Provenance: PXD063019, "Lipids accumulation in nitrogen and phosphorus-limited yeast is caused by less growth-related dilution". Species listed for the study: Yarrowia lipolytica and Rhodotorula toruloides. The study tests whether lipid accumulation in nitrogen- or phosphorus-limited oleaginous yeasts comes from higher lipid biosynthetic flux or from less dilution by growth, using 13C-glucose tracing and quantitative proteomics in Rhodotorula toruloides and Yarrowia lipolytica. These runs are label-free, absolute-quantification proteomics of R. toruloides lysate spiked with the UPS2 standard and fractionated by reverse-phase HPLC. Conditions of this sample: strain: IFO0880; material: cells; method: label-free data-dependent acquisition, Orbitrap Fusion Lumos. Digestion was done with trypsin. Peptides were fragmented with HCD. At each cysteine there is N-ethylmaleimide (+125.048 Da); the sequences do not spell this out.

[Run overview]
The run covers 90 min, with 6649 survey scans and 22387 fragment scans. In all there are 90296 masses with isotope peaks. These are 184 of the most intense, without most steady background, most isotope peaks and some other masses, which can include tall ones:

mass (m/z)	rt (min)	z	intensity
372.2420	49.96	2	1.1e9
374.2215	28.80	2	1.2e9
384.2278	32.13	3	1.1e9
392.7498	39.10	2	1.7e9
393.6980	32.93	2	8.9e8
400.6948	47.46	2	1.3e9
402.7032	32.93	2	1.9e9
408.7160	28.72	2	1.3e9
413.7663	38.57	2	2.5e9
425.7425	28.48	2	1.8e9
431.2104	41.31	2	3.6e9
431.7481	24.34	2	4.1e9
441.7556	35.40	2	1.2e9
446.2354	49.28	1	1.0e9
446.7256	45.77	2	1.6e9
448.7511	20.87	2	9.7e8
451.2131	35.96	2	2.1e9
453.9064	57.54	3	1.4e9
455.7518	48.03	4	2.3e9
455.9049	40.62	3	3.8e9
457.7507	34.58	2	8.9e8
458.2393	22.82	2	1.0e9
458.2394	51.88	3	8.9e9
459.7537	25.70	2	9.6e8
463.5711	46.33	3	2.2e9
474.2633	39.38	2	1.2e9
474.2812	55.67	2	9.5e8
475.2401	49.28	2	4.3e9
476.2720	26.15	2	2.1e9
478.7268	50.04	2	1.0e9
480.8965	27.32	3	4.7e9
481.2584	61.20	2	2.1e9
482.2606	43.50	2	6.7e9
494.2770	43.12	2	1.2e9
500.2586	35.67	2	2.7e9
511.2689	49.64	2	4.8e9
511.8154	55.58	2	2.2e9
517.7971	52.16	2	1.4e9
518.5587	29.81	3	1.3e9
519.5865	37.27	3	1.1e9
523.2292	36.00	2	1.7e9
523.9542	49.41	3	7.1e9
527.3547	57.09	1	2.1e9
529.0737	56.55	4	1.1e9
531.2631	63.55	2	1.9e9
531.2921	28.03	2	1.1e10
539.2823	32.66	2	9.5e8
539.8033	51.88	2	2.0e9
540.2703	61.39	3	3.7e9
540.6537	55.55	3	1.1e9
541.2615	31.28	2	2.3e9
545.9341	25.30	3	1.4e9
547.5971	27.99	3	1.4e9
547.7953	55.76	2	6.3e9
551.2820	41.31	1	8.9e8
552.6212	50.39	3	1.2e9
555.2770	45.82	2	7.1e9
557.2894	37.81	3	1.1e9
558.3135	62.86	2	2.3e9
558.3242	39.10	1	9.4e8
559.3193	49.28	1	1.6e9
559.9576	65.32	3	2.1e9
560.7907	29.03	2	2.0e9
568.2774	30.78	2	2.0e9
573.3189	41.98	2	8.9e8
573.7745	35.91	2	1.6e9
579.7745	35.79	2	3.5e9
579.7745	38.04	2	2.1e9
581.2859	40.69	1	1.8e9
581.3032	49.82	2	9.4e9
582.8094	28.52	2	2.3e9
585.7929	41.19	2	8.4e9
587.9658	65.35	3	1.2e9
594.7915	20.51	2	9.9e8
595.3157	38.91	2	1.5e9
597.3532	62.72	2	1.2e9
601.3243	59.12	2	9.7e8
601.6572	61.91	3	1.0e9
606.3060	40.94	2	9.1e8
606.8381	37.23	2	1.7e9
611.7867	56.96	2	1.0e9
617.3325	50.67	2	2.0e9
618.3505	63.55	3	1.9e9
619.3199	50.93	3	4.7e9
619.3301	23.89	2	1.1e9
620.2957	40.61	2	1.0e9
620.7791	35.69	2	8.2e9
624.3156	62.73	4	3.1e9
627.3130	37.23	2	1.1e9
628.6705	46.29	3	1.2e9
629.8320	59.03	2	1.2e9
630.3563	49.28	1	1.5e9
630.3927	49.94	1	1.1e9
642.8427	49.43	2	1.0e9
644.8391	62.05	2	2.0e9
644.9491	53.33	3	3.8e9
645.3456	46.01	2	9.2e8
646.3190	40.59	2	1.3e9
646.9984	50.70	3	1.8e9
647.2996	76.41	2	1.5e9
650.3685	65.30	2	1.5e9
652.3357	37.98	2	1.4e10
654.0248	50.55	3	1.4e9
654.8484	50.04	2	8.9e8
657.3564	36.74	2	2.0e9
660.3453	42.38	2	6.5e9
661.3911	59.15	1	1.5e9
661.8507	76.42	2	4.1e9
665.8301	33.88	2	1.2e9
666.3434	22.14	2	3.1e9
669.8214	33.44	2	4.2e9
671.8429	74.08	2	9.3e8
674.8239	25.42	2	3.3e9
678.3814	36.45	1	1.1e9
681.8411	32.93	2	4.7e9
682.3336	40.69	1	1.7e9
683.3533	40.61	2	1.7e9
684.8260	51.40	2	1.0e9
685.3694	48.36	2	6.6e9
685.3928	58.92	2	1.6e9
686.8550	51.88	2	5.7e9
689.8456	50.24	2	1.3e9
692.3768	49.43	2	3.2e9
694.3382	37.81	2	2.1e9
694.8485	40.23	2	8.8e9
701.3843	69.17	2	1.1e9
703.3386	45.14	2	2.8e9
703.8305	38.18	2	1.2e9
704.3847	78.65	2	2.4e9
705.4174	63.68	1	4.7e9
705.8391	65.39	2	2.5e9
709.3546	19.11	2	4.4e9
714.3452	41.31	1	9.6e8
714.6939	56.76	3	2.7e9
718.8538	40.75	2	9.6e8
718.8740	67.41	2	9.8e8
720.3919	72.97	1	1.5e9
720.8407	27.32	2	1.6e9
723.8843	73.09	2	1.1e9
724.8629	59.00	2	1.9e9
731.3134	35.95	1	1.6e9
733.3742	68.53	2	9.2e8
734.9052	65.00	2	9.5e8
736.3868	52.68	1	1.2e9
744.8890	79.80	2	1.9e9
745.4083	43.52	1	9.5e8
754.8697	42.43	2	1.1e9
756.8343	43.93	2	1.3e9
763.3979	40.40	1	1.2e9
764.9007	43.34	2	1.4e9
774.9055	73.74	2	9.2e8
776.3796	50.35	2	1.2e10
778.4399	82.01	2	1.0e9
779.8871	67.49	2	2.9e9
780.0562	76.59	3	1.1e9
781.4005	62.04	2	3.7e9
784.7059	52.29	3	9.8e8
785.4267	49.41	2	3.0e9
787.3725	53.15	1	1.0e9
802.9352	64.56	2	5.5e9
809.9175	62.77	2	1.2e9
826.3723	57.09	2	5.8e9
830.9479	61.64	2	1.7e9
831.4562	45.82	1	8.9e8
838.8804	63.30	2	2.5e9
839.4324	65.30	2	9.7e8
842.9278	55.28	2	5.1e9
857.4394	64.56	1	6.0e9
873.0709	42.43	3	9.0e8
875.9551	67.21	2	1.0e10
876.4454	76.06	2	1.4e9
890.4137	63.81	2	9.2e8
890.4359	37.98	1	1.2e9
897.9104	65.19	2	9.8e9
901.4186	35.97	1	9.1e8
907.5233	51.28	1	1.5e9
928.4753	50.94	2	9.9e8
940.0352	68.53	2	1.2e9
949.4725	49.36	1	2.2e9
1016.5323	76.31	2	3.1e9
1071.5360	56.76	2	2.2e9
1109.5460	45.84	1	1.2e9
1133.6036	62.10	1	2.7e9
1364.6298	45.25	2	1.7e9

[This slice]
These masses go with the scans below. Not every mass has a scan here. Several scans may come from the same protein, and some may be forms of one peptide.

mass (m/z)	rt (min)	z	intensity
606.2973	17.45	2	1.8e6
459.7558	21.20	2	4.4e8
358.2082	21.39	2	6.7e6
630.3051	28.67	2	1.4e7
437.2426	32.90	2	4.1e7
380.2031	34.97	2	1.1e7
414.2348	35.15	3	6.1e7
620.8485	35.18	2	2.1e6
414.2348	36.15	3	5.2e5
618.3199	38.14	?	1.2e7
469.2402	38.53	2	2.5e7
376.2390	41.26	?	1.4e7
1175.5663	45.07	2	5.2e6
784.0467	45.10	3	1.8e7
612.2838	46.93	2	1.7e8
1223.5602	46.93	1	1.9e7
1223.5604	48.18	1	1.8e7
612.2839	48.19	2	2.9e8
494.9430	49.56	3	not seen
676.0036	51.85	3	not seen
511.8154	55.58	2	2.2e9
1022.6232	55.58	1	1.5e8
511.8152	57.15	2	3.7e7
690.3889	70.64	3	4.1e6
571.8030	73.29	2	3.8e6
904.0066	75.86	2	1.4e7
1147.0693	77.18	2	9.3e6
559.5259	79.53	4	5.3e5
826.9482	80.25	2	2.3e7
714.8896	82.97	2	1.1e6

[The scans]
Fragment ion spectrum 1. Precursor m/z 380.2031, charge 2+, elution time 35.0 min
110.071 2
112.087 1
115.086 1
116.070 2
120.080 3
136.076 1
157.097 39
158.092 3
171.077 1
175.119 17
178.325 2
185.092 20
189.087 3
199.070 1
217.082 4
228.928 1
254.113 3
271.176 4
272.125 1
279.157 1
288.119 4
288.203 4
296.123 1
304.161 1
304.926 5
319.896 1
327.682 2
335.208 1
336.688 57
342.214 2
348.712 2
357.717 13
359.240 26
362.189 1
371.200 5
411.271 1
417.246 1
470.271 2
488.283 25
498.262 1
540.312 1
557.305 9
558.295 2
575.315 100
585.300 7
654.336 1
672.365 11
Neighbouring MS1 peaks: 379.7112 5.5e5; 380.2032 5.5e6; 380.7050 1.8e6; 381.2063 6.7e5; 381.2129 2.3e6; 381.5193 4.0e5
Identified fragments: 112.087 = R-NH3 immonium | 157.097 = a2 | 158.092 = y1-NH3 | 175.119 = y1 | 185.092 = b2 | 254.113 = b3-H2O | 272.125 = b3 | 279.157 = y5-H2O++ | 304.161 = y2 | 327.682 = y6-H2O++ | 336.688 = y6++ | 371.200 = precursor-H2O++ | 470.271 = y4-H2O | 488.283 = y4 | 557.305 = y5-H2O | 575.315 = y5 | 672.365 = y6
Likeliest peptide: SPSIAER
Confidence in the match: 75%
Alternatives: something else - 25%
From: dual-specificity kinase (FGENESH: predicted gene_1.651, A0A0K3C8J3), if the peptide is right

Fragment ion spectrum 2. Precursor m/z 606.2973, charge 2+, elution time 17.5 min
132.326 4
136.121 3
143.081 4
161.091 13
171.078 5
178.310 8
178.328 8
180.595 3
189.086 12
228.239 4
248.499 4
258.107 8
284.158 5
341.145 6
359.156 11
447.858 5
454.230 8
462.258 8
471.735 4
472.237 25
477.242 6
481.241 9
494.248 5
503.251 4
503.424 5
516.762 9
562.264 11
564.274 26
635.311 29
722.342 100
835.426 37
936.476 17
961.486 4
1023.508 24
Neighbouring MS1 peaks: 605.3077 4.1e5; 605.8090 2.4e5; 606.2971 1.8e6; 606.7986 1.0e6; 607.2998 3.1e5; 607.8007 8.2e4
Identified fragments: 161.091 = a2 | 171.078 = b2-H2O | 189.086 = b2 | 258.107 = b3-H2O | 359.156 = b4-H2O | 472.237 = b5-H2O | 477.242 = y4 | 503.251 = y10-H2O++ | 564.274 = y5 | 635.311 = y6 | 722.342 = y7 | 835.426 = y8 | 936.476 = y9 | 1023.508 = y10
Likeliest peptide: TSSTLSASTNSR
Confidence in the match: 99%
From: dual-specificity kinase (FGENESH: predicted gene_1.651, A0A0K3C8J3)

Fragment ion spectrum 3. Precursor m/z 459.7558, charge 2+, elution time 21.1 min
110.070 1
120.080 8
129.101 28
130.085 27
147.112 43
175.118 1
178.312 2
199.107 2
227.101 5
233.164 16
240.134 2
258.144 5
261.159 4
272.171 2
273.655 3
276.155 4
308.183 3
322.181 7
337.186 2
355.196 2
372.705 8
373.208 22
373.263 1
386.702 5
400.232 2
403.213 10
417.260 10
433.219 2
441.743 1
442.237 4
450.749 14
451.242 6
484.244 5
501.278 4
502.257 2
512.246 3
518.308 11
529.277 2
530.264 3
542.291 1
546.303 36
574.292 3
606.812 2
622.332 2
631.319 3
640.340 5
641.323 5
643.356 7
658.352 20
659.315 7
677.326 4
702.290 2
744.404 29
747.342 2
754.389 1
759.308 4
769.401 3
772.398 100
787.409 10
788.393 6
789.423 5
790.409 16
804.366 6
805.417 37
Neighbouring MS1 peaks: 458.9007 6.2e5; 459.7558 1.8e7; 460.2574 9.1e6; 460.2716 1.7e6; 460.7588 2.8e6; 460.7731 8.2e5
Identified fragments: 120.080 = F immonium | 129.101 = y1-H2O | 130.085 = y1-NH3 | 147.112 = y1 | 199.107 = int(EP-CO) | 227.101 = int(EP) | 233.164 = a2 | 258.144 = y2-H2O | 261.159 = b2 | 273.655 = b4++ | 276.155 = y2 | 322.181 = b5++ | 355.196 = y3-H2O | 373.208 = y3 | 386.702 = b6++ | 400.232 = b3-NH3 | 403.213 = y6++ | 417.260 = b3 | 433.219 = int(FRE) | 450.749 = precursor-H2O++ | 451.242 = precursor-NH3++ | 484.244 = y4-H2O | 512.246 = int(REPE) | 518.308 = a4 | 529.277 = b4-NH3 | 546.303 = b4 | 640.340 = y5-H2O | 641.323 = y5-NH3 | 643.356 = b5 | 658.352 = y5 | 744.404 = a6 | 754.389 = b6-H2O | 772.398 = b6 | 787.409 = y6-H2O | 788.393 = y6-NH3 | 805.417 = y6
Likeliest peptide: LFREPEK
Confidence in the match: 50%
Alternatives: IFREPEK - 50%
Leucine and isoleucine cannot be told apart here.
From: BY PROTMAP: gi|472586130|gb|EMS23658.1| homoisocitrate dehydrogenase [Rhodosporidium toruloides NP11] gi|647397786|emb|CDR41047.1| RHTO0S05e11166g1_1 [Rhodosporidium toruloides] (FGENESH: predicted gene_12.323, A0A0K3CNQ1)

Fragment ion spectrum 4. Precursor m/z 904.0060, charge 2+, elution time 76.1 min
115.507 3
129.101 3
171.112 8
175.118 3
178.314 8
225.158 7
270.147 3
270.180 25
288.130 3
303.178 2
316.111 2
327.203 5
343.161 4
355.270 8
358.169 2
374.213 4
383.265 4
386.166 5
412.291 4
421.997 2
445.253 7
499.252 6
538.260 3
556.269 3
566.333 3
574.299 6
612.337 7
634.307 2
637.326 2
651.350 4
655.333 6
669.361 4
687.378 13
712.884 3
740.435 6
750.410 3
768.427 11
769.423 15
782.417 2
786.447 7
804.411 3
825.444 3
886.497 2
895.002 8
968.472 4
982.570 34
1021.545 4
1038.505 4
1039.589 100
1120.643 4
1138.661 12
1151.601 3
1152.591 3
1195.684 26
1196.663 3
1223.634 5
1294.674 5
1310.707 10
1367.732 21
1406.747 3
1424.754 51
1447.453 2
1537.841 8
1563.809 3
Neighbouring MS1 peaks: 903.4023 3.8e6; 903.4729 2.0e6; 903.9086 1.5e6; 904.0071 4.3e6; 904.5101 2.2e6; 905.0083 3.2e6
Identified fragments: 171.112 = b2 | 175.118 = y1 | 270.180 = b3 | 303.178 = y2 | 327.203 = int(GVIG) | 343.161 = int(IGGD) | 355.270 = a4 | 374.213 = y3 | 383.265 = b4 | 445.253 = y4 | 574.299 = y5 | 612.337 = b7 | 651.350 = b8-H2O | 669.361 = b8 | 687.378 = y6 | 712.884 = y15++ | 740.435 = a9 | 750.410 = b9-H2O | 768.427 = b9 | 769.423 = y16++ | 786.447 = y7 | 825.444 = b10 | 895.002 = precursor-H2O++ | 982.570 = y9 | 1039.589 = y10 | 1120.643 = b13 | 1138.661 = y11 | 1195.684 = y12 | 1310.707 = y13 | 1367.732 = y14 | 1406.747 = y15-H2O | 1424.754 = y15 | 1537.841 = y16
Likeliest peptide: IGVIGGDGVGPVVLQ(+0.98)AAQR
Confidence in the match: 99%
From: BY PROTMAP: gi|472586130|gb|EMS23658.1| homoisocitrate dehydrogenase [Rhodosporidium toruloides NP11] gi|647397786|emb|CDR41047.1| RHTO0S05e11166g1_1 [Rhodosporidium toruloides] (FGENESH: predicted gene_12.323, A0A0K3CNQ1)

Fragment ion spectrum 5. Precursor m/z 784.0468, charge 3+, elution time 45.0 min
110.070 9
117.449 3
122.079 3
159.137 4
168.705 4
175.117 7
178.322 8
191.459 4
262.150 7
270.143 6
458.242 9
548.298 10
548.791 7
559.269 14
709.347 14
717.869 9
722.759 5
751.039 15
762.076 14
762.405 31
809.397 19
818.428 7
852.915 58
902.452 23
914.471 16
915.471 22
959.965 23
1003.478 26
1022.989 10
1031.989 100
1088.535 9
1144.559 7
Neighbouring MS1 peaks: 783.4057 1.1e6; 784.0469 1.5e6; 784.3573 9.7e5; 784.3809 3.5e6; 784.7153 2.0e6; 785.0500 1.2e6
Identified fragments: 175.117 = y1 | 270.143 = b3-H2O | 559.269 = y9++ | 709.347 = y12++ | 809.397 = y14++ | 852.915 = y15++ | 902.452 = y16++ | 959.965 = y17++ | 1003.478 = y18++ | 1022.989 = y19-H2O++ | 1031.989 = y19++ | 1088.535 = y20++
Likeliest peptide: SSIGSDVSSINSVPENRPGYER
Confidence in the match: 90%
From: dual-specificity kinase (FGENESH: predicted gene_1.651, A0A0K3C8J3)

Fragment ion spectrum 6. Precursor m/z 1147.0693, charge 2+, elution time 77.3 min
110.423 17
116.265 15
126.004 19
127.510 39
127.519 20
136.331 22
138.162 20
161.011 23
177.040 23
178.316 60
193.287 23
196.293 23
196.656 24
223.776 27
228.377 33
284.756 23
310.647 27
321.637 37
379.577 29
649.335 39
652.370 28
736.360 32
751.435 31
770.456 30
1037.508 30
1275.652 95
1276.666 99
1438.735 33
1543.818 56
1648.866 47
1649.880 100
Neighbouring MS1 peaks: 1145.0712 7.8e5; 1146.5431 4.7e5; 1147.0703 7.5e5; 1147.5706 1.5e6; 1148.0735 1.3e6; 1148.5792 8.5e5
Identified fragments: 649.335 = y5 | 736.360 = y6 | 1275.652 = y11 | 1276.666 = y11 M+1 | 1438.735 = y12 | 1648.866 = y14
Likeliest peptide: GGGSLSDAPIYPIESLSPYQNK
Confidence in the match: 60%
Alternatives: something else - 40%
From: Replication protein A subunit (FGENESH: predicted gene_7.290, A0A0K3CE99), if the peptide is right

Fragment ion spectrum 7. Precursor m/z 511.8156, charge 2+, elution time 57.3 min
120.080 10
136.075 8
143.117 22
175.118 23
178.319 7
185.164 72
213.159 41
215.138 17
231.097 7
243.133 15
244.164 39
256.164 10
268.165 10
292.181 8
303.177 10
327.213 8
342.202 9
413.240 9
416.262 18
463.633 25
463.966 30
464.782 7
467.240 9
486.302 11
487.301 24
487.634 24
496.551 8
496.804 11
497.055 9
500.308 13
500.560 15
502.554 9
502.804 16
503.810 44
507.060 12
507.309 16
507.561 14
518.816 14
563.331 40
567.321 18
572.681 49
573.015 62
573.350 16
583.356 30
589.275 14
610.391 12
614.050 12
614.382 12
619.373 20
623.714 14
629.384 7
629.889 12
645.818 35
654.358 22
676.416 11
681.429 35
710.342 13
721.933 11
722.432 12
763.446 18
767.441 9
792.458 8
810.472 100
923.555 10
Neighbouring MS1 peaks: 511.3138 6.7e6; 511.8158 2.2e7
Identified fragments: 185.164 = a2 | 213.159 = b2 | 244.164 = y2 | 256.164 = y5++ | 268.165 = int(AVP) | 342.202 = b3 | 413.240 = b4 | 502.804 = precursor-H2O++ | 610.391 = y6 | 681.429 = y7 | 792.458 = y8-H2O | 810.472 = y8 | 923.555 = y9
Likeliest peptide: VLEAVPGIPK
Confidence in the match: 99%
From: BY PROTMAP: gi|472586130|gb|EMS23658.1| homoisocitrate dehydrogenase [Rhodosporidium toruloides NP11] gi|647397786|emb|CDR41047.1| RHTO0S05e11166g1_1 [Rhodosporidium toruloides] (FGENESH: predicted gene_12.323, A0A0K3CNQ1)

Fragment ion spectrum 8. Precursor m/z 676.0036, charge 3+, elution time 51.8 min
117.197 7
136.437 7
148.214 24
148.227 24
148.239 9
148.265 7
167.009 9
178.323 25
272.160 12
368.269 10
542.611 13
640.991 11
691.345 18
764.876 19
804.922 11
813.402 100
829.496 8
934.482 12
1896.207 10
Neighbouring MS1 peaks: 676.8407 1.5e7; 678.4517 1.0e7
Identified fragments: 272.160 = b3 | 691.345 = y13++ | 764.876 = y14++ | 813.402 = y15++
Likeliest peptide: SALEPFYVTSSTSRPGGNR
Confidence in the match: 90%
From: BY PROTMAP: gi|472584891|gb|EMS22466.1| Immunoglobulin E-set domain protein [Rhodosporidium toruloides NP11] gi|647400974|emb|CDR46876.1| RHTO0S13e02828g1_1 [Rhodosporidium toruloides] (FGENESH: predicted gene_18.10, A0A0K3CR71)

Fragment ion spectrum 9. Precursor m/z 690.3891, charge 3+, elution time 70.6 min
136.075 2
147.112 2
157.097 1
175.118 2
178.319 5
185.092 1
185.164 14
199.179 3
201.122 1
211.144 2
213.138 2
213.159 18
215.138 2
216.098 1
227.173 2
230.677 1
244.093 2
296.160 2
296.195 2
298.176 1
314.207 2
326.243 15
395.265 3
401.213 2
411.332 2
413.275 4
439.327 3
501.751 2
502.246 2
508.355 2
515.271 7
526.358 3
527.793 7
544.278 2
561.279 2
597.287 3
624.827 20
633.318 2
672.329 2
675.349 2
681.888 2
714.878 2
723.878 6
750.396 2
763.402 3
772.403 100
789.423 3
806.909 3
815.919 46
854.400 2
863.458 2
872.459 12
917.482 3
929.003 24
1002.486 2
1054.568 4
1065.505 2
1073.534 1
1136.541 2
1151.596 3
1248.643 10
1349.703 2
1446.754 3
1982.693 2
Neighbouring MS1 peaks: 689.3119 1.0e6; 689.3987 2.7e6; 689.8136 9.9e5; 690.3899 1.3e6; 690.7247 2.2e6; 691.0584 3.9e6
Identified fragments: 157.097 = int(SP-CO) | 175.118 = y1 | 185.092 = int(SP) | 185.164 = a2 | 199.179 = int(LL-CO) | 201.122 = int(LS) | 213.159 = b2 | 227.173 = int(LL) | 296.160 = int(PPT) | 296.195 = int(LLS-H2O) | 298.176 = int(LSP) | 314.207 = int(LLS) | 326.243 = b3 | 411.332 = a4 | 413.275 = int(VLLS) | 439.327 = b4 | 526.358 = b5 | 624.827 = y12++ | 675.349 = y13++ | 714.878 = y14-H2O++ | 723.878 = y14++ | 763.402 = y15-H2O++ | 772.403 = y15++ | 789.423 = y7 | 806.909 = y16-H2O++ | 815.919 = y16++ | 863.458 = y17-H2O++ | 872.459 = y17++ | 917.482 = y9 | 929.003 = y18++ | 1151.596 = y11 | 1248.643 = y12 | 1349.703 = y13 | 1446.754 = y14
Likeliest peptide: IVLLSPPTPPHGAPSSVPFR
Confidence in the match: 99%
From: BY PROTMAP: gi|472585678|gb|EMS23229.1| GDP-fucose protein O-fucosyltransferase family protein [Rhodosporidium toruloides NP11] gi|647400635|emb|CDR46295.1| RHTO0S12e02520g1_1 [Rhodosporidium torul... (FGENESH: predicted gene_14.161, A0A0K3CQJ8)

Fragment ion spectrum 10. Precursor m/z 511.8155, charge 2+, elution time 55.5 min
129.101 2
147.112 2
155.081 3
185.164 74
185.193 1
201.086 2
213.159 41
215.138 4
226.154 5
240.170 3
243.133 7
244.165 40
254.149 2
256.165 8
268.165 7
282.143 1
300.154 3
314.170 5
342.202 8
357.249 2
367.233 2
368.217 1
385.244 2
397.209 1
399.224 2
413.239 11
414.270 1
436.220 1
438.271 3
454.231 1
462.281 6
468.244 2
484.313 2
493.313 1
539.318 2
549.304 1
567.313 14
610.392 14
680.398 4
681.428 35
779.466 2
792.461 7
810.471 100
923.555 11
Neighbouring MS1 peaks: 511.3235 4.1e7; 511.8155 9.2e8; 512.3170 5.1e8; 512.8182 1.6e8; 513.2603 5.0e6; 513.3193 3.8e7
The same precursor as scan 7, but 2 min earlier. Recurring here: that scan's b3, b4, y2, y5++, y6, y7, y8 and y9.
Identified fragments: 129.101 = y1-H2O | 147.112 = y1 | 155.081 = int(PG) | 185.164 = a2 | 201.086 = int(EA) | 213.159 = b2 | 215.138 = int(LE-CO) | 226.154 = y2-H2O | 243.133 = int(LE) | 244.165 = y2 | 254.149 = int(VPG) | 256.165 = y5++ | 268.165 = int(AVP) | 282.143 = int(EAV-H2O) | 300.154 = int(EAV) | 314.170 = int(LEA) | 342.202 = b3 | 357.249 = y3 | 367.233 = int(VPGI) | 385.244 = a4 | 397.209 = int(EAVP) | 413.239 = b4 | 414.270 = y4 | 462.281 = y9++ | 610.392 = y6 | 681.428 = y7 | 779.466 = b8 | 792.461 = y8-H2O | 810.471 = y8 | 923.555 = y9
Likeliest peptide: VLEAVPGIPK
Confidence in the match: 99%
From: BY PROTMAP: gi|472586130|gb|EMS23658.1| homoisocitrate dehydrogenase [Rhodosporidium toruloides NP11] gi|647397786|emb|CDR41047.1| RHTO0S05e11166g1_1 [Rhodosporidium toruloides] (FGENESH: predicted gene_12.323, A0A0K3CNQ1)

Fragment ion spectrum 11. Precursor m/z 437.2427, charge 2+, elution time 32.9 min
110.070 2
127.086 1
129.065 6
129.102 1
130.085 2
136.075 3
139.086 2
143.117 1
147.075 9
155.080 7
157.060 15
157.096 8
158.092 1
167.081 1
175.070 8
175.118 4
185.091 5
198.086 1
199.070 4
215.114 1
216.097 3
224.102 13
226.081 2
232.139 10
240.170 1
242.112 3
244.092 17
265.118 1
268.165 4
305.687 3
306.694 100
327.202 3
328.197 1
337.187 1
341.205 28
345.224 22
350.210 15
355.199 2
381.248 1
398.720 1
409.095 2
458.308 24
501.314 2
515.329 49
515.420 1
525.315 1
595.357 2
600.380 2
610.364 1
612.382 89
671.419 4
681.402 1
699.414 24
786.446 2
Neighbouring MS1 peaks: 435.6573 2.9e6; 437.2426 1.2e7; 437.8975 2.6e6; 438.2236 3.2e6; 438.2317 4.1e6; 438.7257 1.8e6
Identified fragments: 127.086 = int(PG-CO) | 147.075 = a2 | 155.080 = int(PG) | 157.060 = b2-H2O | 157.096 = int(SP-CO) | 158.092 = y1-NH3 | 167.081 = int(SP-H2O) | 175.070 = b2 | 175.118 = y1 | 185.091 = int(SP) | 215.114 = y2-NH3 | 224.102 = int(SPG-H2O) | 232.139 = y2 | 242.112 = int(SPG) | 244.092 = b3-H2O | 268.165 = int(PGI) | 306.694 = y6++ | 328.197 = y3-NH3 | 341.205 = y7-H2O++ | 345.224 = y3 | 350.210 = y7++ | 355.199 = int(SPGI) | 381.248 = int(PGIL) | 458.308 = y4 | 515.329 = y5 | 595.357 = y6-NH3 | 612.382 = y6 | 681.402 = y7-H2O | 699.414 = y7 | 786.446 = y8
Likeliest peptide: SSSPGILGR
Confidence in the match: 99%
From: BY PROTMAP: gi|472584891|gb|EMS22466.1| Immunoglobulin E-set domain protein [Rhodosporidium toruloides NP11] gi|647400974|emb|CDR46876.1| RHTO0S13e02828g1_1 [Rhodosporidium toruloides] (FGENESH: predicted gene_18.10, A0A0K3CR71)

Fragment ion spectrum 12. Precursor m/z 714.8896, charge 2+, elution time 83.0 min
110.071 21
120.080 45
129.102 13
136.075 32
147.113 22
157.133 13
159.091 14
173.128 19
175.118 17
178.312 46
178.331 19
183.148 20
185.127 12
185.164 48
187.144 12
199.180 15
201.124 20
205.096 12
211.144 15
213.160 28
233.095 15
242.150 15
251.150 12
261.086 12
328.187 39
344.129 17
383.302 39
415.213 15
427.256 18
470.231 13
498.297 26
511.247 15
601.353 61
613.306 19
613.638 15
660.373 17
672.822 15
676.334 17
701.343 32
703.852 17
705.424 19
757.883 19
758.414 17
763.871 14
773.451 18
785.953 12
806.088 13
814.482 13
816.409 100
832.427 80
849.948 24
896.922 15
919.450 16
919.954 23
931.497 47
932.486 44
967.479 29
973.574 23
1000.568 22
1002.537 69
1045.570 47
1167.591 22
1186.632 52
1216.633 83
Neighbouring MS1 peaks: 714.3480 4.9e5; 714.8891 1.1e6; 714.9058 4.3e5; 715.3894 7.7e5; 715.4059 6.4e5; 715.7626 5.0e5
Identified fragments: 129.102 = y1-H2O | 147.113 = y1 | 159.091 = W immonium | 185.164 = a2 | 213.160 = b2 | 328.187 = b3 | 427.256 = b4 | 498.297 = b5 | 676.334 = y5 | 832.427 = y7 | 931.497 = y8 | 1002.537 = y9 | 1216.633 = y11
Likeliest peptide: VIDVAVGVWVEDK
Confidence in the match: 99%
From: Translation initiation factor eIF-2B subunit alpha/beta/delta-like protein (FGENESH: predicted gene_3.562, A0A0K3CCG3)

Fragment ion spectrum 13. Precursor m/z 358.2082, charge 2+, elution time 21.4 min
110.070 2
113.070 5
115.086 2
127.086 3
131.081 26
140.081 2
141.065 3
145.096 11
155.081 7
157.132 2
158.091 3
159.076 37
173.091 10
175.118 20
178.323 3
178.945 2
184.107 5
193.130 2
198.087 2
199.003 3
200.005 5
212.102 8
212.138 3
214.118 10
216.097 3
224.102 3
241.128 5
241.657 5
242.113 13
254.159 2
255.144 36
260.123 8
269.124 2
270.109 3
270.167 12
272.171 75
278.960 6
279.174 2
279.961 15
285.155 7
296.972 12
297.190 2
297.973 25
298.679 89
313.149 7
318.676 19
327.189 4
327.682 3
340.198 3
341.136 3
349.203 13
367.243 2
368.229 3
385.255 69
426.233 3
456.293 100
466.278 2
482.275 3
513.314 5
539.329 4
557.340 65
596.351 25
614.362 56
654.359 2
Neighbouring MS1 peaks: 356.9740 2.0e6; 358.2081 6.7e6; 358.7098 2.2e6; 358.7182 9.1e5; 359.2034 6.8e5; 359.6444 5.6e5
Identified fragments: 131.081 = a2 | 141.065 = b2-H2O | 145.096 = int(TA-CO) | 155.081 = int(TA-H2O) | 158.091 = y1-NH3 | 159.076 = b2 | 173.091 = int(TA) | 175.118 = y1 | 242.113 = b3-H2O | 254.159 = y2-H2O | 255.144 = y2-NH3 | 260.123 = b3 | 270.167 = y5-H2O++ | 272.171 = y2 | 279.174 = y5++ | 298.679 = y6-H2O++ | 313.149 = b4-H2O | 349.203 = precursor-H2O++ | 367.243 = y3-H2O | 368.229 = y3-NH3 | 385.255 = y3 | 426.233 = b5-H2O | 456.293 = y4 | 539.329 = y5-H2O | 557.340 = y5 | 596.351 = y6-H2O | 614.362 = y6
Likeliest peptide: TGTALPR
Confidence in the match: 99%
From: BY PROTMAP: gi|472586130|gb|EMS23658.1| homoisocitrate dehydrogenase [Rhodosporidium toruloides NP11] gi|647397786|emb|CDR41047.1| RHTO0S05e11166g1_1 [Rhodosporidium toruloides] (FGENESH: predicted gene_12.323, A0A0K3CNQ1)

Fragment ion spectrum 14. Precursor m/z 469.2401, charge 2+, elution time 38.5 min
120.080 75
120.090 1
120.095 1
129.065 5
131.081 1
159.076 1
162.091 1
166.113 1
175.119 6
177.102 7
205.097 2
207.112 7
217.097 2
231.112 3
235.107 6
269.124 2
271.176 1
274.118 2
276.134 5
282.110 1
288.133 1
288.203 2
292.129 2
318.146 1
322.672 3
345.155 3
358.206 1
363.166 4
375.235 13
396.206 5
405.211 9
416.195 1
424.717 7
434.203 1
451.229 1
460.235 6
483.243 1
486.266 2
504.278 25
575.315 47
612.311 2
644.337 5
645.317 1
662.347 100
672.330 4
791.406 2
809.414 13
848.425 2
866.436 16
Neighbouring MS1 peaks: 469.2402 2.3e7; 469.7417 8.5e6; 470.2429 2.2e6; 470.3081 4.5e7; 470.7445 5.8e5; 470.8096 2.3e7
Identified fragments: 120.080 = F immonium | 175.119 = y1 | 207.112 = int(FS-CO) | 217.097 = int(FS-H2O) | 235.107 = int(FS) | 276.134 = b2 | 322.672 = y6-H2O++ | 345.155 = b3-H2O | 363.166 = b3 | 396.206 = y7-H2O++ | 405.211 = y7++ | 460.235 = precursor-H2O++ | 575.315 = y5 | 644.337 = y6-H2O | 645.317 = y6-NH3 | 662.347 = y6 | 791.406 = y7-H2O | 809.414 = y7
Likeliest peptide: QFSTLADR
Confidence in the match: 60%
Alternatives: something else - 40%
From: RHTO0S10e06062g1_1 (RHTO0S_10e06062g, A0A061BBB8), if the peptide is right

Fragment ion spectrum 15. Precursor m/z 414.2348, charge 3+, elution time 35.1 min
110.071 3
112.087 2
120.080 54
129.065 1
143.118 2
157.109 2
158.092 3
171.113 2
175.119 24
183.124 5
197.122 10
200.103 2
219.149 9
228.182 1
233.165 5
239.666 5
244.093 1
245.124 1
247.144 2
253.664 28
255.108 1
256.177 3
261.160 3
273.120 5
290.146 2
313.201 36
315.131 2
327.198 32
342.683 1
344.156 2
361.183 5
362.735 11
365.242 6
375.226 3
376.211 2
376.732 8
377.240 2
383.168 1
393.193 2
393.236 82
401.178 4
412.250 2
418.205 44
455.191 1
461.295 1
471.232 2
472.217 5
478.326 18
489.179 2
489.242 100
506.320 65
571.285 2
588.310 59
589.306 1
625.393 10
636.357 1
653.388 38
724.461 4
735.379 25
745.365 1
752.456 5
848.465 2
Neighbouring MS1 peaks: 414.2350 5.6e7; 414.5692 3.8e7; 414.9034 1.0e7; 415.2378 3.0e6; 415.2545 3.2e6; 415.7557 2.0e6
Identified fragments: 110.071 = H immonium | 112.087 = R-NH3 immonium | 120.080 = b2-NH3++ | 129.065 = int(AG) | 143.118 = int(VA-CO) | 157.109 = y1-H2O | 158.092 = y1-NH3 | 171.113 = int(VA) | 175.119 = y1 | 197.122 = b3++ | 200.103 = int(AGA) | 219.149 = int(FV-CO) | 228.182 = a2 | 233.165 = int(LF-CO) | 244.093 = int(GAD) | 245.124 = y5++ | 247.144 = int(FV) | 253.664 = b4++ | 256.177 = b2 | 261.160 = int(LF) | 273.120 = y2-NH3 | 290.146 = y2 | 315.131 = int(AGAD) | 327.198 = b5++ | 344.156 = y3-NH3 | 361.183 = y3 | 365.242 = a3 | 375.226 = b3-H2O | 376.211 = b3-NH3 | 376.732 = b6++ | 393.236 = b3 | 401.178 = y4-NH3 | 412.250 = b7++ | 418.205 = y4 | 471.232 = y5-H2O | 472.217 = y5-NH3 | 478.326 = a4 | 489.242 = y5 | 506.320 = b4 | 571.285 = y6-NH3 | 588.310 = y6 | 625.393 = a5 | 636.357 = b5-NH3 | 653.388 = b5 | 724.461 = a6 | 735.379 = y7 | 752.456 = b6 | 848.465 = y8
Likeliest peptide: RVHLFVAGADR
Confidence in the match: 99%
From: Translation initiation factor eIF-2B subunit alpha/beta/delta-like protein (FGENESH: predicted gene_3.562, A0A0K3CCG3)

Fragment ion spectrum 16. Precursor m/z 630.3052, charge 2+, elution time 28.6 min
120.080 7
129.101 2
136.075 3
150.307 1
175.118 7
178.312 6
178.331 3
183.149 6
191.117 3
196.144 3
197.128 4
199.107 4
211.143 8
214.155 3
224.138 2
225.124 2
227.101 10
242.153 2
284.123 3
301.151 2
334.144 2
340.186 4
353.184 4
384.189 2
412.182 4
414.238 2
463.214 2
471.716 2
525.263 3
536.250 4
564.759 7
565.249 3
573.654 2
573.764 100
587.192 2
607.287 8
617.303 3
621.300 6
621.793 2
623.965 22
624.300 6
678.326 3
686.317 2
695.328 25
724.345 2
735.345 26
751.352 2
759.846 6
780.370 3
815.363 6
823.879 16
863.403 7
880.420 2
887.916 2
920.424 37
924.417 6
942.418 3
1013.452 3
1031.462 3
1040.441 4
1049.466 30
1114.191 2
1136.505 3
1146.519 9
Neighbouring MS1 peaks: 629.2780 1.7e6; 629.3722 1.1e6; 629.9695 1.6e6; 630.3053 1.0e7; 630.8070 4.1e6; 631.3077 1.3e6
Identified fragments: 175.118 = y1 | 183.149 = a2 | 199.107 = int(PE-CO) | 211.143 = b2 | 227.101 = int(PE) | 284.123 = int(PEG) | 301.151 = int(GAAT) | 340.186 = b3 | 412.182 = int(PEGQ) | 525.263 = b5 | 536.250 = y4 | 564.759 = y11-H2O++ | 565.249 = y11-NH3++ | 573.764 = y11++ | 607.287 = y5 | 621.300 = precursor-H2O++ | 621.793 = precursor-NH3++ | 678.326 = y6 | 735.345 = y7 | 863.403 = y8 | 920.424 = y9 | 1031.462 = y10-H2O | 1049.466 = y10 | 1146.519 = y11
Likeliest peptide: LPEGQGAATMER
Confidence in the match: 99%
From: BY PROTMAP: gi|472585678|gb|EMS23229.1| GDP-fucose protein O-fucosyltransferase family protein [Rhodosporidium toruloides NP11] gi|647400635|emb|CDR46295.1| RHTO0S12e02520g1_1 [Rhodosporidium torul... (FGENESH: predicted gene_14.161, A0A0K3CQJ8)

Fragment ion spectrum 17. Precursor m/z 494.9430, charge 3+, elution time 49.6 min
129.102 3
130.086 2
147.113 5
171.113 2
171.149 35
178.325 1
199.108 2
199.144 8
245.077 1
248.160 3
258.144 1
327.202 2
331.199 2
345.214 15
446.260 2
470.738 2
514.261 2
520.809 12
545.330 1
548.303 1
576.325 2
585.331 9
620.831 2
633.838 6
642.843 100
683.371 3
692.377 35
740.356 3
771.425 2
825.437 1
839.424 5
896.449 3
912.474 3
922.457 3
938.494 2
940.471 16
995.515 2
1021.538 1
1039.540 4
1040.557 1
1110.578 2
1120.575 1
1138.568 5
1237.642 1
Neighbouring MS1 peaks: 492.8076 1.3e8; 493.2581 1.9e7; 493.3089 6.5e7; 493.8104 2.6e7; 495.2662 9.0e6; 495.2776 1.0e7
Identified fragments: none
Likeliest peptide: no peptide assigned

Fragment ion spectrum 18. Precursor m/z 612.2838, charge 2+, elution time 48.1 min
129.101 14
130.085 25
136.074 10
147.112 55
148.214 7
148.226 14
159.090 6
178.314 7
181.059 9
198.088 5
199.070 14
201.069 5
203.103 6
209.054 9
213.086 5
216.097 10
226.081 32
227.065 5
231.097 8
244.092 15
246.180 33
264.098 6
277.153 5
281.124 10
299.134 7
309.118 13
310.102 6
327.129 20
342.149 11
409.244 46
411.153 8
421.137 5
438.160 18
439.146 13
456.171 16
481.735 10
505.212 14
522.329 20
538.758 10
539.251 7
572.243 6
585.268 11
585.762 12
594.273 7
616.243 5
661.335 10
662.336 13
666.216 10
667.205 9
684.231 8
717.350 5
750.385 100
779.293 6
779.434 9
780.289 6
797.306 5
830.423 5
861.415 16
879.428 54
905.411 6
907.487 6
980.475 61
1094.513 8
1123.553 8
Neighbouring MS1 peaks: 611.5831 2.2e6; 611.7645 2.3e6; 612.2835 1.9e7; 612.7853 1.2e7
Identified fragments: 129.101 = y1-H2O | 130.085 = y1-NH3 | 136.074 = Y immonium | 147.112 = y1 | 203.103 = int(TE-CO) | 213.086 = int(TE-H2O) | 216.097 = a2 | 226.081 = b2-H2O | 227.065 = b2-NH3 | 231.097 = int(TE) | 244.092 = b2 | 246.180 = y2 | 277.153 = int(LY) | 327.129 = b3-H2O | 342.149 = int(CL) | 409.244 = y3 | 456.171 = b4-H2O | 481.735 = y7-H2O++ | 505.212 = int(CLY) | 522.329 = y4 | 538.758 = y8-H2O++ | 539.251 = y8-NH3++ | 684.231 = b5-H2O | 750.385 = y5 | 797.306 = b6-H2O | 861.415 = y6-H2O | 879.428 = y6 | 980.475 = y7 | 1094.513 = y8
Likeliest peptide: ENTECLYVK
Confidence in the match: 99%
From: BY PROTMAP: gi|472586130|gb|EMS23658.1| homoisocitrate dehydrogenase [Rhodosporidium toruloides NP11] gi|647397786|emb|CDR41047.1| RHTO0S05e11166g1_1 [Rhodosporidium toruloides] (FGENESH: predicted gene_12.323, A0A0K3CNQ1)

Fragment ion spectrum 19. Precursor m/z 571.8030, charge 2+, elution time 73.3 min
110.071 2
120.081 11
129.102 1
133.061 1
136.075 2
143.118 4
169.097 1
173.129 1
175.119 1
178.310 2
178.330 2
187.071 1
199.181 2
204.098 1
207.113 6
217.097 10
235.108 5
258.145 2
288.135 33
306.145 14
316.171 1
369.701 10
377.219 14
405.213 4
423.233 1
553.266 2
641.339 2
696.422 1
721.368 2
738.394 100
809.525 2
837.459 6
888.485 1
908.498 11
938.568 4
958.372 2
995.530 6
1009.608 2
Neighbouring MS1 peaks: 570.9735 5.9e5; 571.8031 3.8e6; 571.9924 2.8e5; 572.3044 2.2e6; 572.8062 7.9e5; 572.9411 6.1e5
Identified fragments: 120.081 = F immonium | 169.097 = int(PA) | 175.119 = y1 | 207.113 = a2 | 217.097 = b2-H2O | 235.108 = b2 | 258.145 = int(SAV) | 288.135 = b3-H2O | 306.145 = b3 | 369.701 = y6++ | 377.219 = a4 | 405.213 = b4 | 423.233 = y3 | 641.339 = y5 | 721.368 = y6-NH3 | 738.394 = y6 | 837.459 = y7 | 908.498 = y8 | 995.530 = y9
Likeliest peptide: FSAVPAFFTR
Confidence in the match: 99%
From: Uncharacterized protein (AAT19DRAFT_11598, A0A2S9ZW12)

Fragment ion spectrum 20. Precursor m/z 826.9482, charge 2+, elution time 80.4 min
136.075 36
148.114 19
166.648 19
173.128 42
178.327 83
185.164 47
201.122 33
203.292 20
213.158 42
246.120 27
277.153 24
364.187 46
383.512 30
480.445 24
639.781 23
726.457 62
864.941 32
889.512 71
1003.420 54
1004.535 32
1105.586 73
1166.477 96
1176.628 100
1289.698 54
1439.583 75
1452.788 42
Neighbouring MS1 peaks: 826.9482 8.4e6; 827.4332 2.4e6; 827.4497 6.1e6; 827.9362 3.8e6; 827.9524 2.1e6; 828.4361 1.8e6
Identified fragments: 136.075 = Y immonium | 173.128 = a2 | 185.164 = int(VL-CO) | 201.122 = b2 | 213.158 = int(VL) | 277.153 = int(YL) | 364.187 = b3 | 726.457 = y6 | 889.512 = y7 | 1004.535 = y8 | 1105.586 = y9 | 1176.628 = y10 | 1289.698 = y11 | 1452.788 = y12
Likeliest peptide: TVYLATDYPIEVLR
Confidence in the match: 75%
Alternatives: TVYLATDYPLEVLR - 20%
Leucine and isoleucine cannot be told apart here.
From: BY PROTMAP: gi|472585678|gb|EMS23229.1| GDP-fucose protein O-fucosyltransferase family protein [Rhodosporidium toruloides NP11] gi|647400635|emb|CDR46295.1| RHTO0S12e02520g1_1 [Rhodosporidium torul... (FGENESH: predicted gene_14.161, A0A0K3CQJ8)

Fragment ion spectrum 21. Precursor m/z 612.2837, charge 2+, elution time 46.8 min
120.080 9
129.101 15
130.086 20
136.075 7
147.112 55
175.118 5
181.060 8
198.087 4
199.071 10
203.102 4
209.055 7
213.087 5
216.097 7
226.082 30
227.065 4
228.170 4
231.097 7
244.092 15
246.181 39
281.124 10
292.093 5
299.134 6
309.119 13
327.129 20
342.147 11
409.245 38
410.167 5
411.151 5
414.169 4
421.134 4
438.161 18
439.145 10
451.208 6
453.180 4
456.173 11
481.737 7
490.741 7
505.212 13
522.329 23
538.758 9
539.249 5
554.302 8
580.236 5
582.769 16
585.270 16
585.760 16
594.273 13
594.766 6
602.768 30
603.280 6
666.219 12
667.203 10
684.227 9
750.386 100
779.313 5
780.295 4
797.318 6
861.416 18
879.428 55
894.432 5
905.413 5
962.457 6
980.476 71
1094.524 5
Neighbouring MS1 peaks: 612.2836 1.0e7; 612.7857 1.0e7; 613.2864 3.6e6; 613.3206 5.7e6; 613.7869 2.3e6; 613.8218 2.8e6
The same precursor as scan 18. Shared peaks include that scan's y1, y2, y3, y4, y5, y6, y7 and y8.
Identified fragments: 129.101 = y1-H2O | 130.086 = y1-NH3 | 136.075 = Y immonium | 147.112 = y1 | 203.102 = int(TE-CO) | 213.087 = int(TE-H2O) | 216.097 = a2 | 226.082 = b2-H2O | 227.065 = b2-NH3 | 228.170 = y2-H2O | 231.097 = int(TE) | 244.092 = b2 | 246.181 = y2 | 327.129 = b3-H2O | 342.147 = int(CL) | 409.245 = y3 | 456.173 = b4-H2O | 481.737 = y7-H2O++ | 490.741 = y7++ | 505.212 = int(CLY) | 522.329 = y4 | 538.758 = y8-H2O++ | 539.249 = y8-NH3++ | 603.280 = precursor-H2O++ | 684.227 = b5-H2O | 750.386 = y5 | 797.318 = b6-H2O | 861.416 = y6-H2O | 879.428 = y6 | 962.457 = y7-H2O | 980.476 = y7 | 1094.524 = y8
Likeliest peptide: ENTECLYVK
Confidence in the match: 99%
From: BY PROTMAP: gi|472586130|gb|EMS23658.1| homoisocitrate dehydrogenase [Rhodosporidium toruloides NP11] gi|647397786|emb|CDR41047.1| RHTO0S05e11166g1_1 [Rhodosporidium toruloides] (FGENESH: predicted gene_12.323, A0A0K3CNQ1)

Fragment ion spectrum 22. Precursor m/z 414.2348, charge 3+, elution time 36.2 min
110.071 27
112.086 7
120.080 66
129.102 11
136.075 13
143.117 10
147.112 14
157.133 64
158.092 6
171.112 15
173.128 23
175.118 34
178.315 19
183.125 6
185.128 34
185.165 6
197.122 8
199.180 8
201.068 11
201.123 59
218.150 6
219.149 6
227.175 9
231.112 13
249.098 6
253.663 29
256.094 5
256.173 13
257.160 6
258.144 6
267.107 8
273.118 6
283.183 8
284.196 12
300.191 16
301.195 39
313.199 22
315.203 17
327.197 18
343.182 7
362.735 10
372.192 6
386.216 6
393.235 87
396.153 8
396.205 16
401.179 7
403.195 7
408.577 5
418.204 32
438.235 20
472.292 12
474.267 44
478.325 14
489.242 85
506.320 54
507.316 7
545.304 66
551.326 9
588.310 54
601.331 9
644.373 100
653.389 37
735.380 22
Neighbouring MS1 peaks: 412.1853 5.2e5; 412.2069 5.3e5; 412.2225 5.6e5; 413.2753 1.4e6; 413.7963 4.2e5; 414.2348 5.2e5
Same precursor as scan 15. Shared peaks include scan 15's b4++, b5, b5++, y1, y4, y5, y6 and y7.
Identified fragments: 110.071 = H immonium | 112.086 = R-NH3 immonium | 120.080 = b2-NH3++ | 143.117 = int(VA-CO) | 158.092 = y1-NH3 | 171.112 = int(VA) | 175.118 = y1 | 197.122 = b3++ | 253.663 = b4++ | 256.173 = b2 | 273.118 = y2-NH3 | 327.197 = b5++ | 393.235 = b3 | 401.179 = y4-NH3 | 418.204 = y4 | 478.325 = a4 | 489.242 = y5 | 506.320 = b4 | 588.310 = y6 | 653.389 = b5 | 735.380 = y7
Likeliest peptide: RVHLFVAGADR
Confidence in the match: 99%
From: Translation initiation factor eIF-2B subunit alpha/beta/delta-like protein (FGENESH: predicted gene_3.562, A0A0K3CCG3)

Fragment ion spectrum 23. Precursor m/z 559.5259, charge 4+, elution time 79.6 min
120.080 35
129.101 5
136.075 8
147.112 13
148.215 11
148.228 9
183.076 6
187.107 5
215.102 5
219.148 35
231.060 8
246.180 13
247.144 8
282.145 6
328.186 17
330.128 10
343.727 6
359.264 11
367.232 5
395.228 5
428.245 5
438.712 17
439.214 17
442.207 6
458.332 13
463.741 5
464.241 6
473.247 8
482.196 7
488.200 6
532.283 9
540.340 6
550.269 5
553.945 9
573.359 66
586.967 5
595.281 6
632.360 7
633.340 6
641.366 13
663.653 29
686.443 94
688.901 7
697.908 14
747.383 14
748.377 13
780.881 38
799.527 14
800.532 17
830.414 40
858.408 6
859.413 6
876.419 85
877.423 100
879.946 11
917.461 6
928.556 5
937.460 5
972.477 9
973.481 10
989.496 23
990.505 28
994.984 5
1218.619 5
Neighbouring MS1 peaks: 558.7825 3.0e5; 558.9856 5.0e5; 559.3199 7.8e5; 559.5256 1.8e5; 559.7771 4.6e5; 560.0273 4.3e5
Identified fragments: 120.080 = F immonium | 129.101 = y1-H2O | 147.112 = y1 | 219.148 = a2 | 247.144 = b2 | 330.128 = int(VDD) | 553.945 = y13+++ | 586.967 = y14+++ | 663.653 = y16+++ | 780.881 = y12++ | 830.414 = y13++ | 879.946 = y14++ | 937.460 = y15++ | 994.984 = y16++
Likeliest peptide: FVDDVVGEGLREWDREWK
Confidence in the match: 90%
From: Uncharacterized protein (AAT19DRAFT_11598, A0A2S9ZW12)

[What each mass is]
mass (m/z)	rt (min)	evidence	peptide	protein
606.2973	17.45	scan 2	TSSTLSASTNSR	dual-specificity kinase (A0A0K3C8J3)
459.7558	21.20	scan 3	LFREPEK (I or L uncertain)	BY PROTMAP: gi|472586130|gb|EMS23658.1| homoisocitrate dehydrogenase [Rhodosporidium toruloides NP11] gi|647397786|emb|CDR41047.1| RHTO0S05e11166g1_1 [Rhodosporidium toruloides] (A0A0K3CNQ1)
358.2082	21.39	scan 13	TGTALPR	BY PROTMAP: gi|472586130|gb|EMS23658.1| homoisocitrate dehydrogenase [Rhodosporidium toruloides NP11] gi|647397786|emb|CDR41047.1| RHTO0S05e11166g1_1 [Rhodosporidium toruloides] (A0A0K3CNQ1)
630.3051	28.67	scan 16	LPEGQGAATMER	BY PROTMAP: gi|472585678|gb|EMS23229.1| GDP-fucose protein O-fucosyltransferase family protein [Rhodosporidium toruloides NP11] gi|647400635|emb|CDR46295.1| RHTO0S12e02520g1_1 [Rhodosporidium torul... (A0A0K3CQJ8)
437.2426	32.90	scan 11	SSSPGILGR	BY PROTMAP: gi|472584891|gb|EMS22466.1| Immunoglobulin E-set domain protein [Rhodosporidium toruloides NP11] gi|647400974|emb|CDR46876.1| RHTO0S13e02828g1_1 [Rhodosporidium toruloides] (A0A0K3CR71)
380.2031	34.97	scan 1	SPSIAER (uncertain)	dual-specificity kinase (A0A0K3C8J3), if the peptide is right
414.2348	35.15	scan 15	RVHLFVAGADR	Translation initiation factor eIF-2B subunit alpha/beta/delta-like protein (A0A0K3CCG3)
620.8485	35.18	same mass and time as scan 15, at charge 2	RVHLFVAGADR	Translation initiation factor eIF-2B subunit alpha/beta/delta-like protein (A0A0K3CCG3)
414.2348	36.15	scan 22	RVHLFVAGADR	Translation initiation factor eIF-2B subunit alpha/beta/delta-like protein (A0A0K3CCG3)
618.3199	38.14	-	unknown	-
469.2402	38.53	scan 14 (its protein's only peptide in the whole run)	QFSTLADR (uncertain)	RHTO0S10e06062g1_1 (A0A061BBB8), if the peptide is right (rests on one peptide)
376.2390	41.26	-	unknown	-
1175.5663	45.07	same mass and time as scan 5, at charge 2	SSIGSDVSSINSVPENRPGYER	dual-specificity kinase (A0A0K3C8J3)
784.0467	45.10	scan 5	SSIGSDVSSINSVPENRPGYER	dual-specificity kinase (A0A0K3C8J3)
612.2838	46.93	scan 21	ENTECLYVK	BY PROTMAP: gi|472586130|gb|EMS23658.1| homoisocitrate dehydrogenase [Rhodosporidium toruloides NP11] gi|647397786|emb|CDR41047.1| RHTO0S05e11166g1_1 [Rhodosporidium toruloides] (A0A0K3CNQ1)
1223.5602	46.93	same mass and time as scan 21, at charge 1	ENTECLYVK	BY PROTMAP: gi|472586130|gb|EMS23658.1| homoisocitrate dehydrogenase [Rhodosporidium toruloides NP11] gi|647397786|emb|CDR41047.1| RHTO0S05e11166g1_1 [Rhodosporidium toruloides] (A0A0K3CNQ1)
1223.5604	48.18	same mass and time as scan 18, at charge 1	ENTECLYVK	BY PROTMAP: gi|472586130|gb|EMS23658.1| homoisocitrate dehydrogenase [Rhodosporidium toruloides NP11] gi|647397786|emb|CDR41047.1| RHTO0S05e11166g1_1 [Rhodosporidium toruloides] (A0A0K3CNQ1)
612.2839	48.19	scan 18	ENTECLYVK	BY PROTMAP: gi|472586130|gb|EMS23658.1| homoisocitrate dehydrogenase [Rhodosporidium toruloides NP11] gi|647397786|emb|CDR41047.1| RHTO0S05e11166g1_1 [Rhodosporidium toruloides] (A0A0K3CNQ1)
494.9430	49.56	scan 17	unknown	-
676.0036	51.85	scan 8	SALEPFYVTSSTSRPGGNR	BY PROTMAP: gi|472584891|gb|EMS22466.1| Immunoglobulin E-set domain protein [Rhodosporidium toruloides NP11] gi|647400974|emb|CDR46876.1| RHTO0S13e02828g1_1 [Rhodosporidium toruloides] (A0A0K3CR71)
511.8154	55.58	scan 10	VLEAVPGIPK	BY PROTMAP: gi|472586130|gb|EMS23658.1| homoisocitrate dehydrogenase [Rhodosporidium toruloides NP11] gi|647397786|emb|CDR41047.1| RHTO0S05e11166g1_1 [Rhodosporidium toruloides] (A0A0K3CNQ1)
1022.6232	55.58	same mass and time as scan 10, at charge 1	VLEAVPGIPK	BY PROTMAP: gi|472586130|gb|EMS23658.1| homoisocitrate dehydrogenase [Rhodosporidium toruloides NP11] gi|647397786|emb|CDR41047.1| RHTO0S05e11166g1_1 [Rhodosporidium toruloides] (A0A0K3CNQ1)
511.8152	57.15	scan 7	VLEAVPGIPK	BY PROTMAP: gi|472586130|gb|EMS23658.1| homoisocitrate dehydrogenase [Rhodosporidium toruloides NP11] gi|647397786|emb|CDR41047.1| RHTO0S05e11166g1_1 [Rhodosporidium toruloides] (A0A0K3CNQ1)
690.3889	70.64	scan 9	IVLLSPPTPPHGAPSSVPFR	BY PROTMAP: gi|472585678|gb|EMS23229.1| GDP-fucose protein O-fucosyltransferase family protein [Rhodosporidium toruloides NP11] gi|647400635|emb|CDR46295.1| RHTO0S12e02520g1_1 [Rhodosporidium torul... (A0A0K3CQJ8)
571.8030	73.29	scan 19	FSAVPAFFTR	Uncharacterized protein (A0A2S9ZW12)
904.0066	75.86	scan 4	IGVIGGDGVGPVVLQ(+0.98)AAQR	BY PROTMAP: gi|472586130|gb|EMS23658.1| homoisocitrate dehydrogenase [Rhodosporidium toruloides NP11] gi|647397786|emb|CDR41047.1| RHTO0S05e11166g1_1 [Rhodosporidium toruloides] (A0A0K3CNQ1)
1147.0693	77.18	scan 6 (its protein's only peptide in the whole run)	GGGSLSDAPIYPIESLSPYQNK (uncertain)	Replication protein A subunit (A0A0K3CE99), if the peptide is right (rests on one peptide)
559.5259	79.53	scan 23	FVDDVVGEGLREWDREWK	Uncharacterized protein (A0A2S9ZW12)
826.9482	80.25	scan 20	TVYLATDYPIEVLR (I or L uncertain)	BY PROTMAP: gi|472585678|gb|EMS23229.1| GDP-fucose protein O-fucosyltransferase family protein [Rhodosporidium toruloides NP11] gi|647400635|emb|CDR46295.1| RHTO0S12e02520g1_1 [Rhodosporidium torul... (A0A0K3CQJ8)
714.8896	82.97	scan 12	VIDVAVGVWVEDK	Translation initiation factor eIF-2B subunit alpha/beta/delta-like protein (A0A0K3CCG3)

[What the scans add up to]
- Scans 2 and 5: 2 peptides of dual-specificity kinase (FGENESH: predicted gene_1.651, A0A0K3C8J3). These scans cover residues 951-972 and 2114-2125 of its 2189 residues. Scan 1 may belong here too.
- Scans 3, 4, 7, 10, 13, 18 and 21: 5 peptides of BY PROTMAP: gi|472586130|gb|EMS23658.1| homoisocitrate dehydrogenase [Rhodosporidium toruloides NP11] gi|647397786|emb|CDR41047.1| RHTO0S05e11166g1_1 [Rhodosporidium toruloides] (FGENESH: predicted gene_12.323, A0A0K3CNQ1). These scans cover residues 15-43, 59-65, 131-139 and 240-246 of its 363 residues.
- Scans 8 and 11: 2 peptides of BY PROTMAP: gi|472584891|gb|EMS22466.1| Immunoglobulin E-set domain protein [Rhodosporidium toruloides NP11] gi|647400974|emb|CDR46876.1| RHTO0S13e02828g1_1 [Rhodosporidium toruloides] (FGENESH: predicted gene_18.10, A0A0K3CR71). These scans cover residues 21-39 and 42-50 of its 590 residues.
- Scans 9, 16 and 20: 3 peptides of BY PROTMAP: gi|472585678|gb|EMS23229.1| GDP-fucose protein O-fucosyltransferase family protein [Rhodosporidium toruloides NP11] gi|647400635|emb|CDR46295.1| RHTO0S12e02520g1_1 [Rhodosporidium torul... (FGENESH: predicted gene_14.161, A0A0K3CQJ8). These scans cover residues 28-47, 394-405 and 502-515 of its 675 residues.
- Scans 12, 15 and 22: 2 peptides of Translation initiation factor eIF-2B subunit alpha/beta/delta-like protein (FGENESH: predicted gene_3.562, A0A0K3CCG3). These scans cover residues 438-450 and 547-557 of its 706 residues.
- Scans 19 and 23: 2 peptides of Uncharacterized protein (AAT19DRAFT_11598, A0A2S9ZW12). These scans cover residues 575-584 and 673-690 of its 717 residues.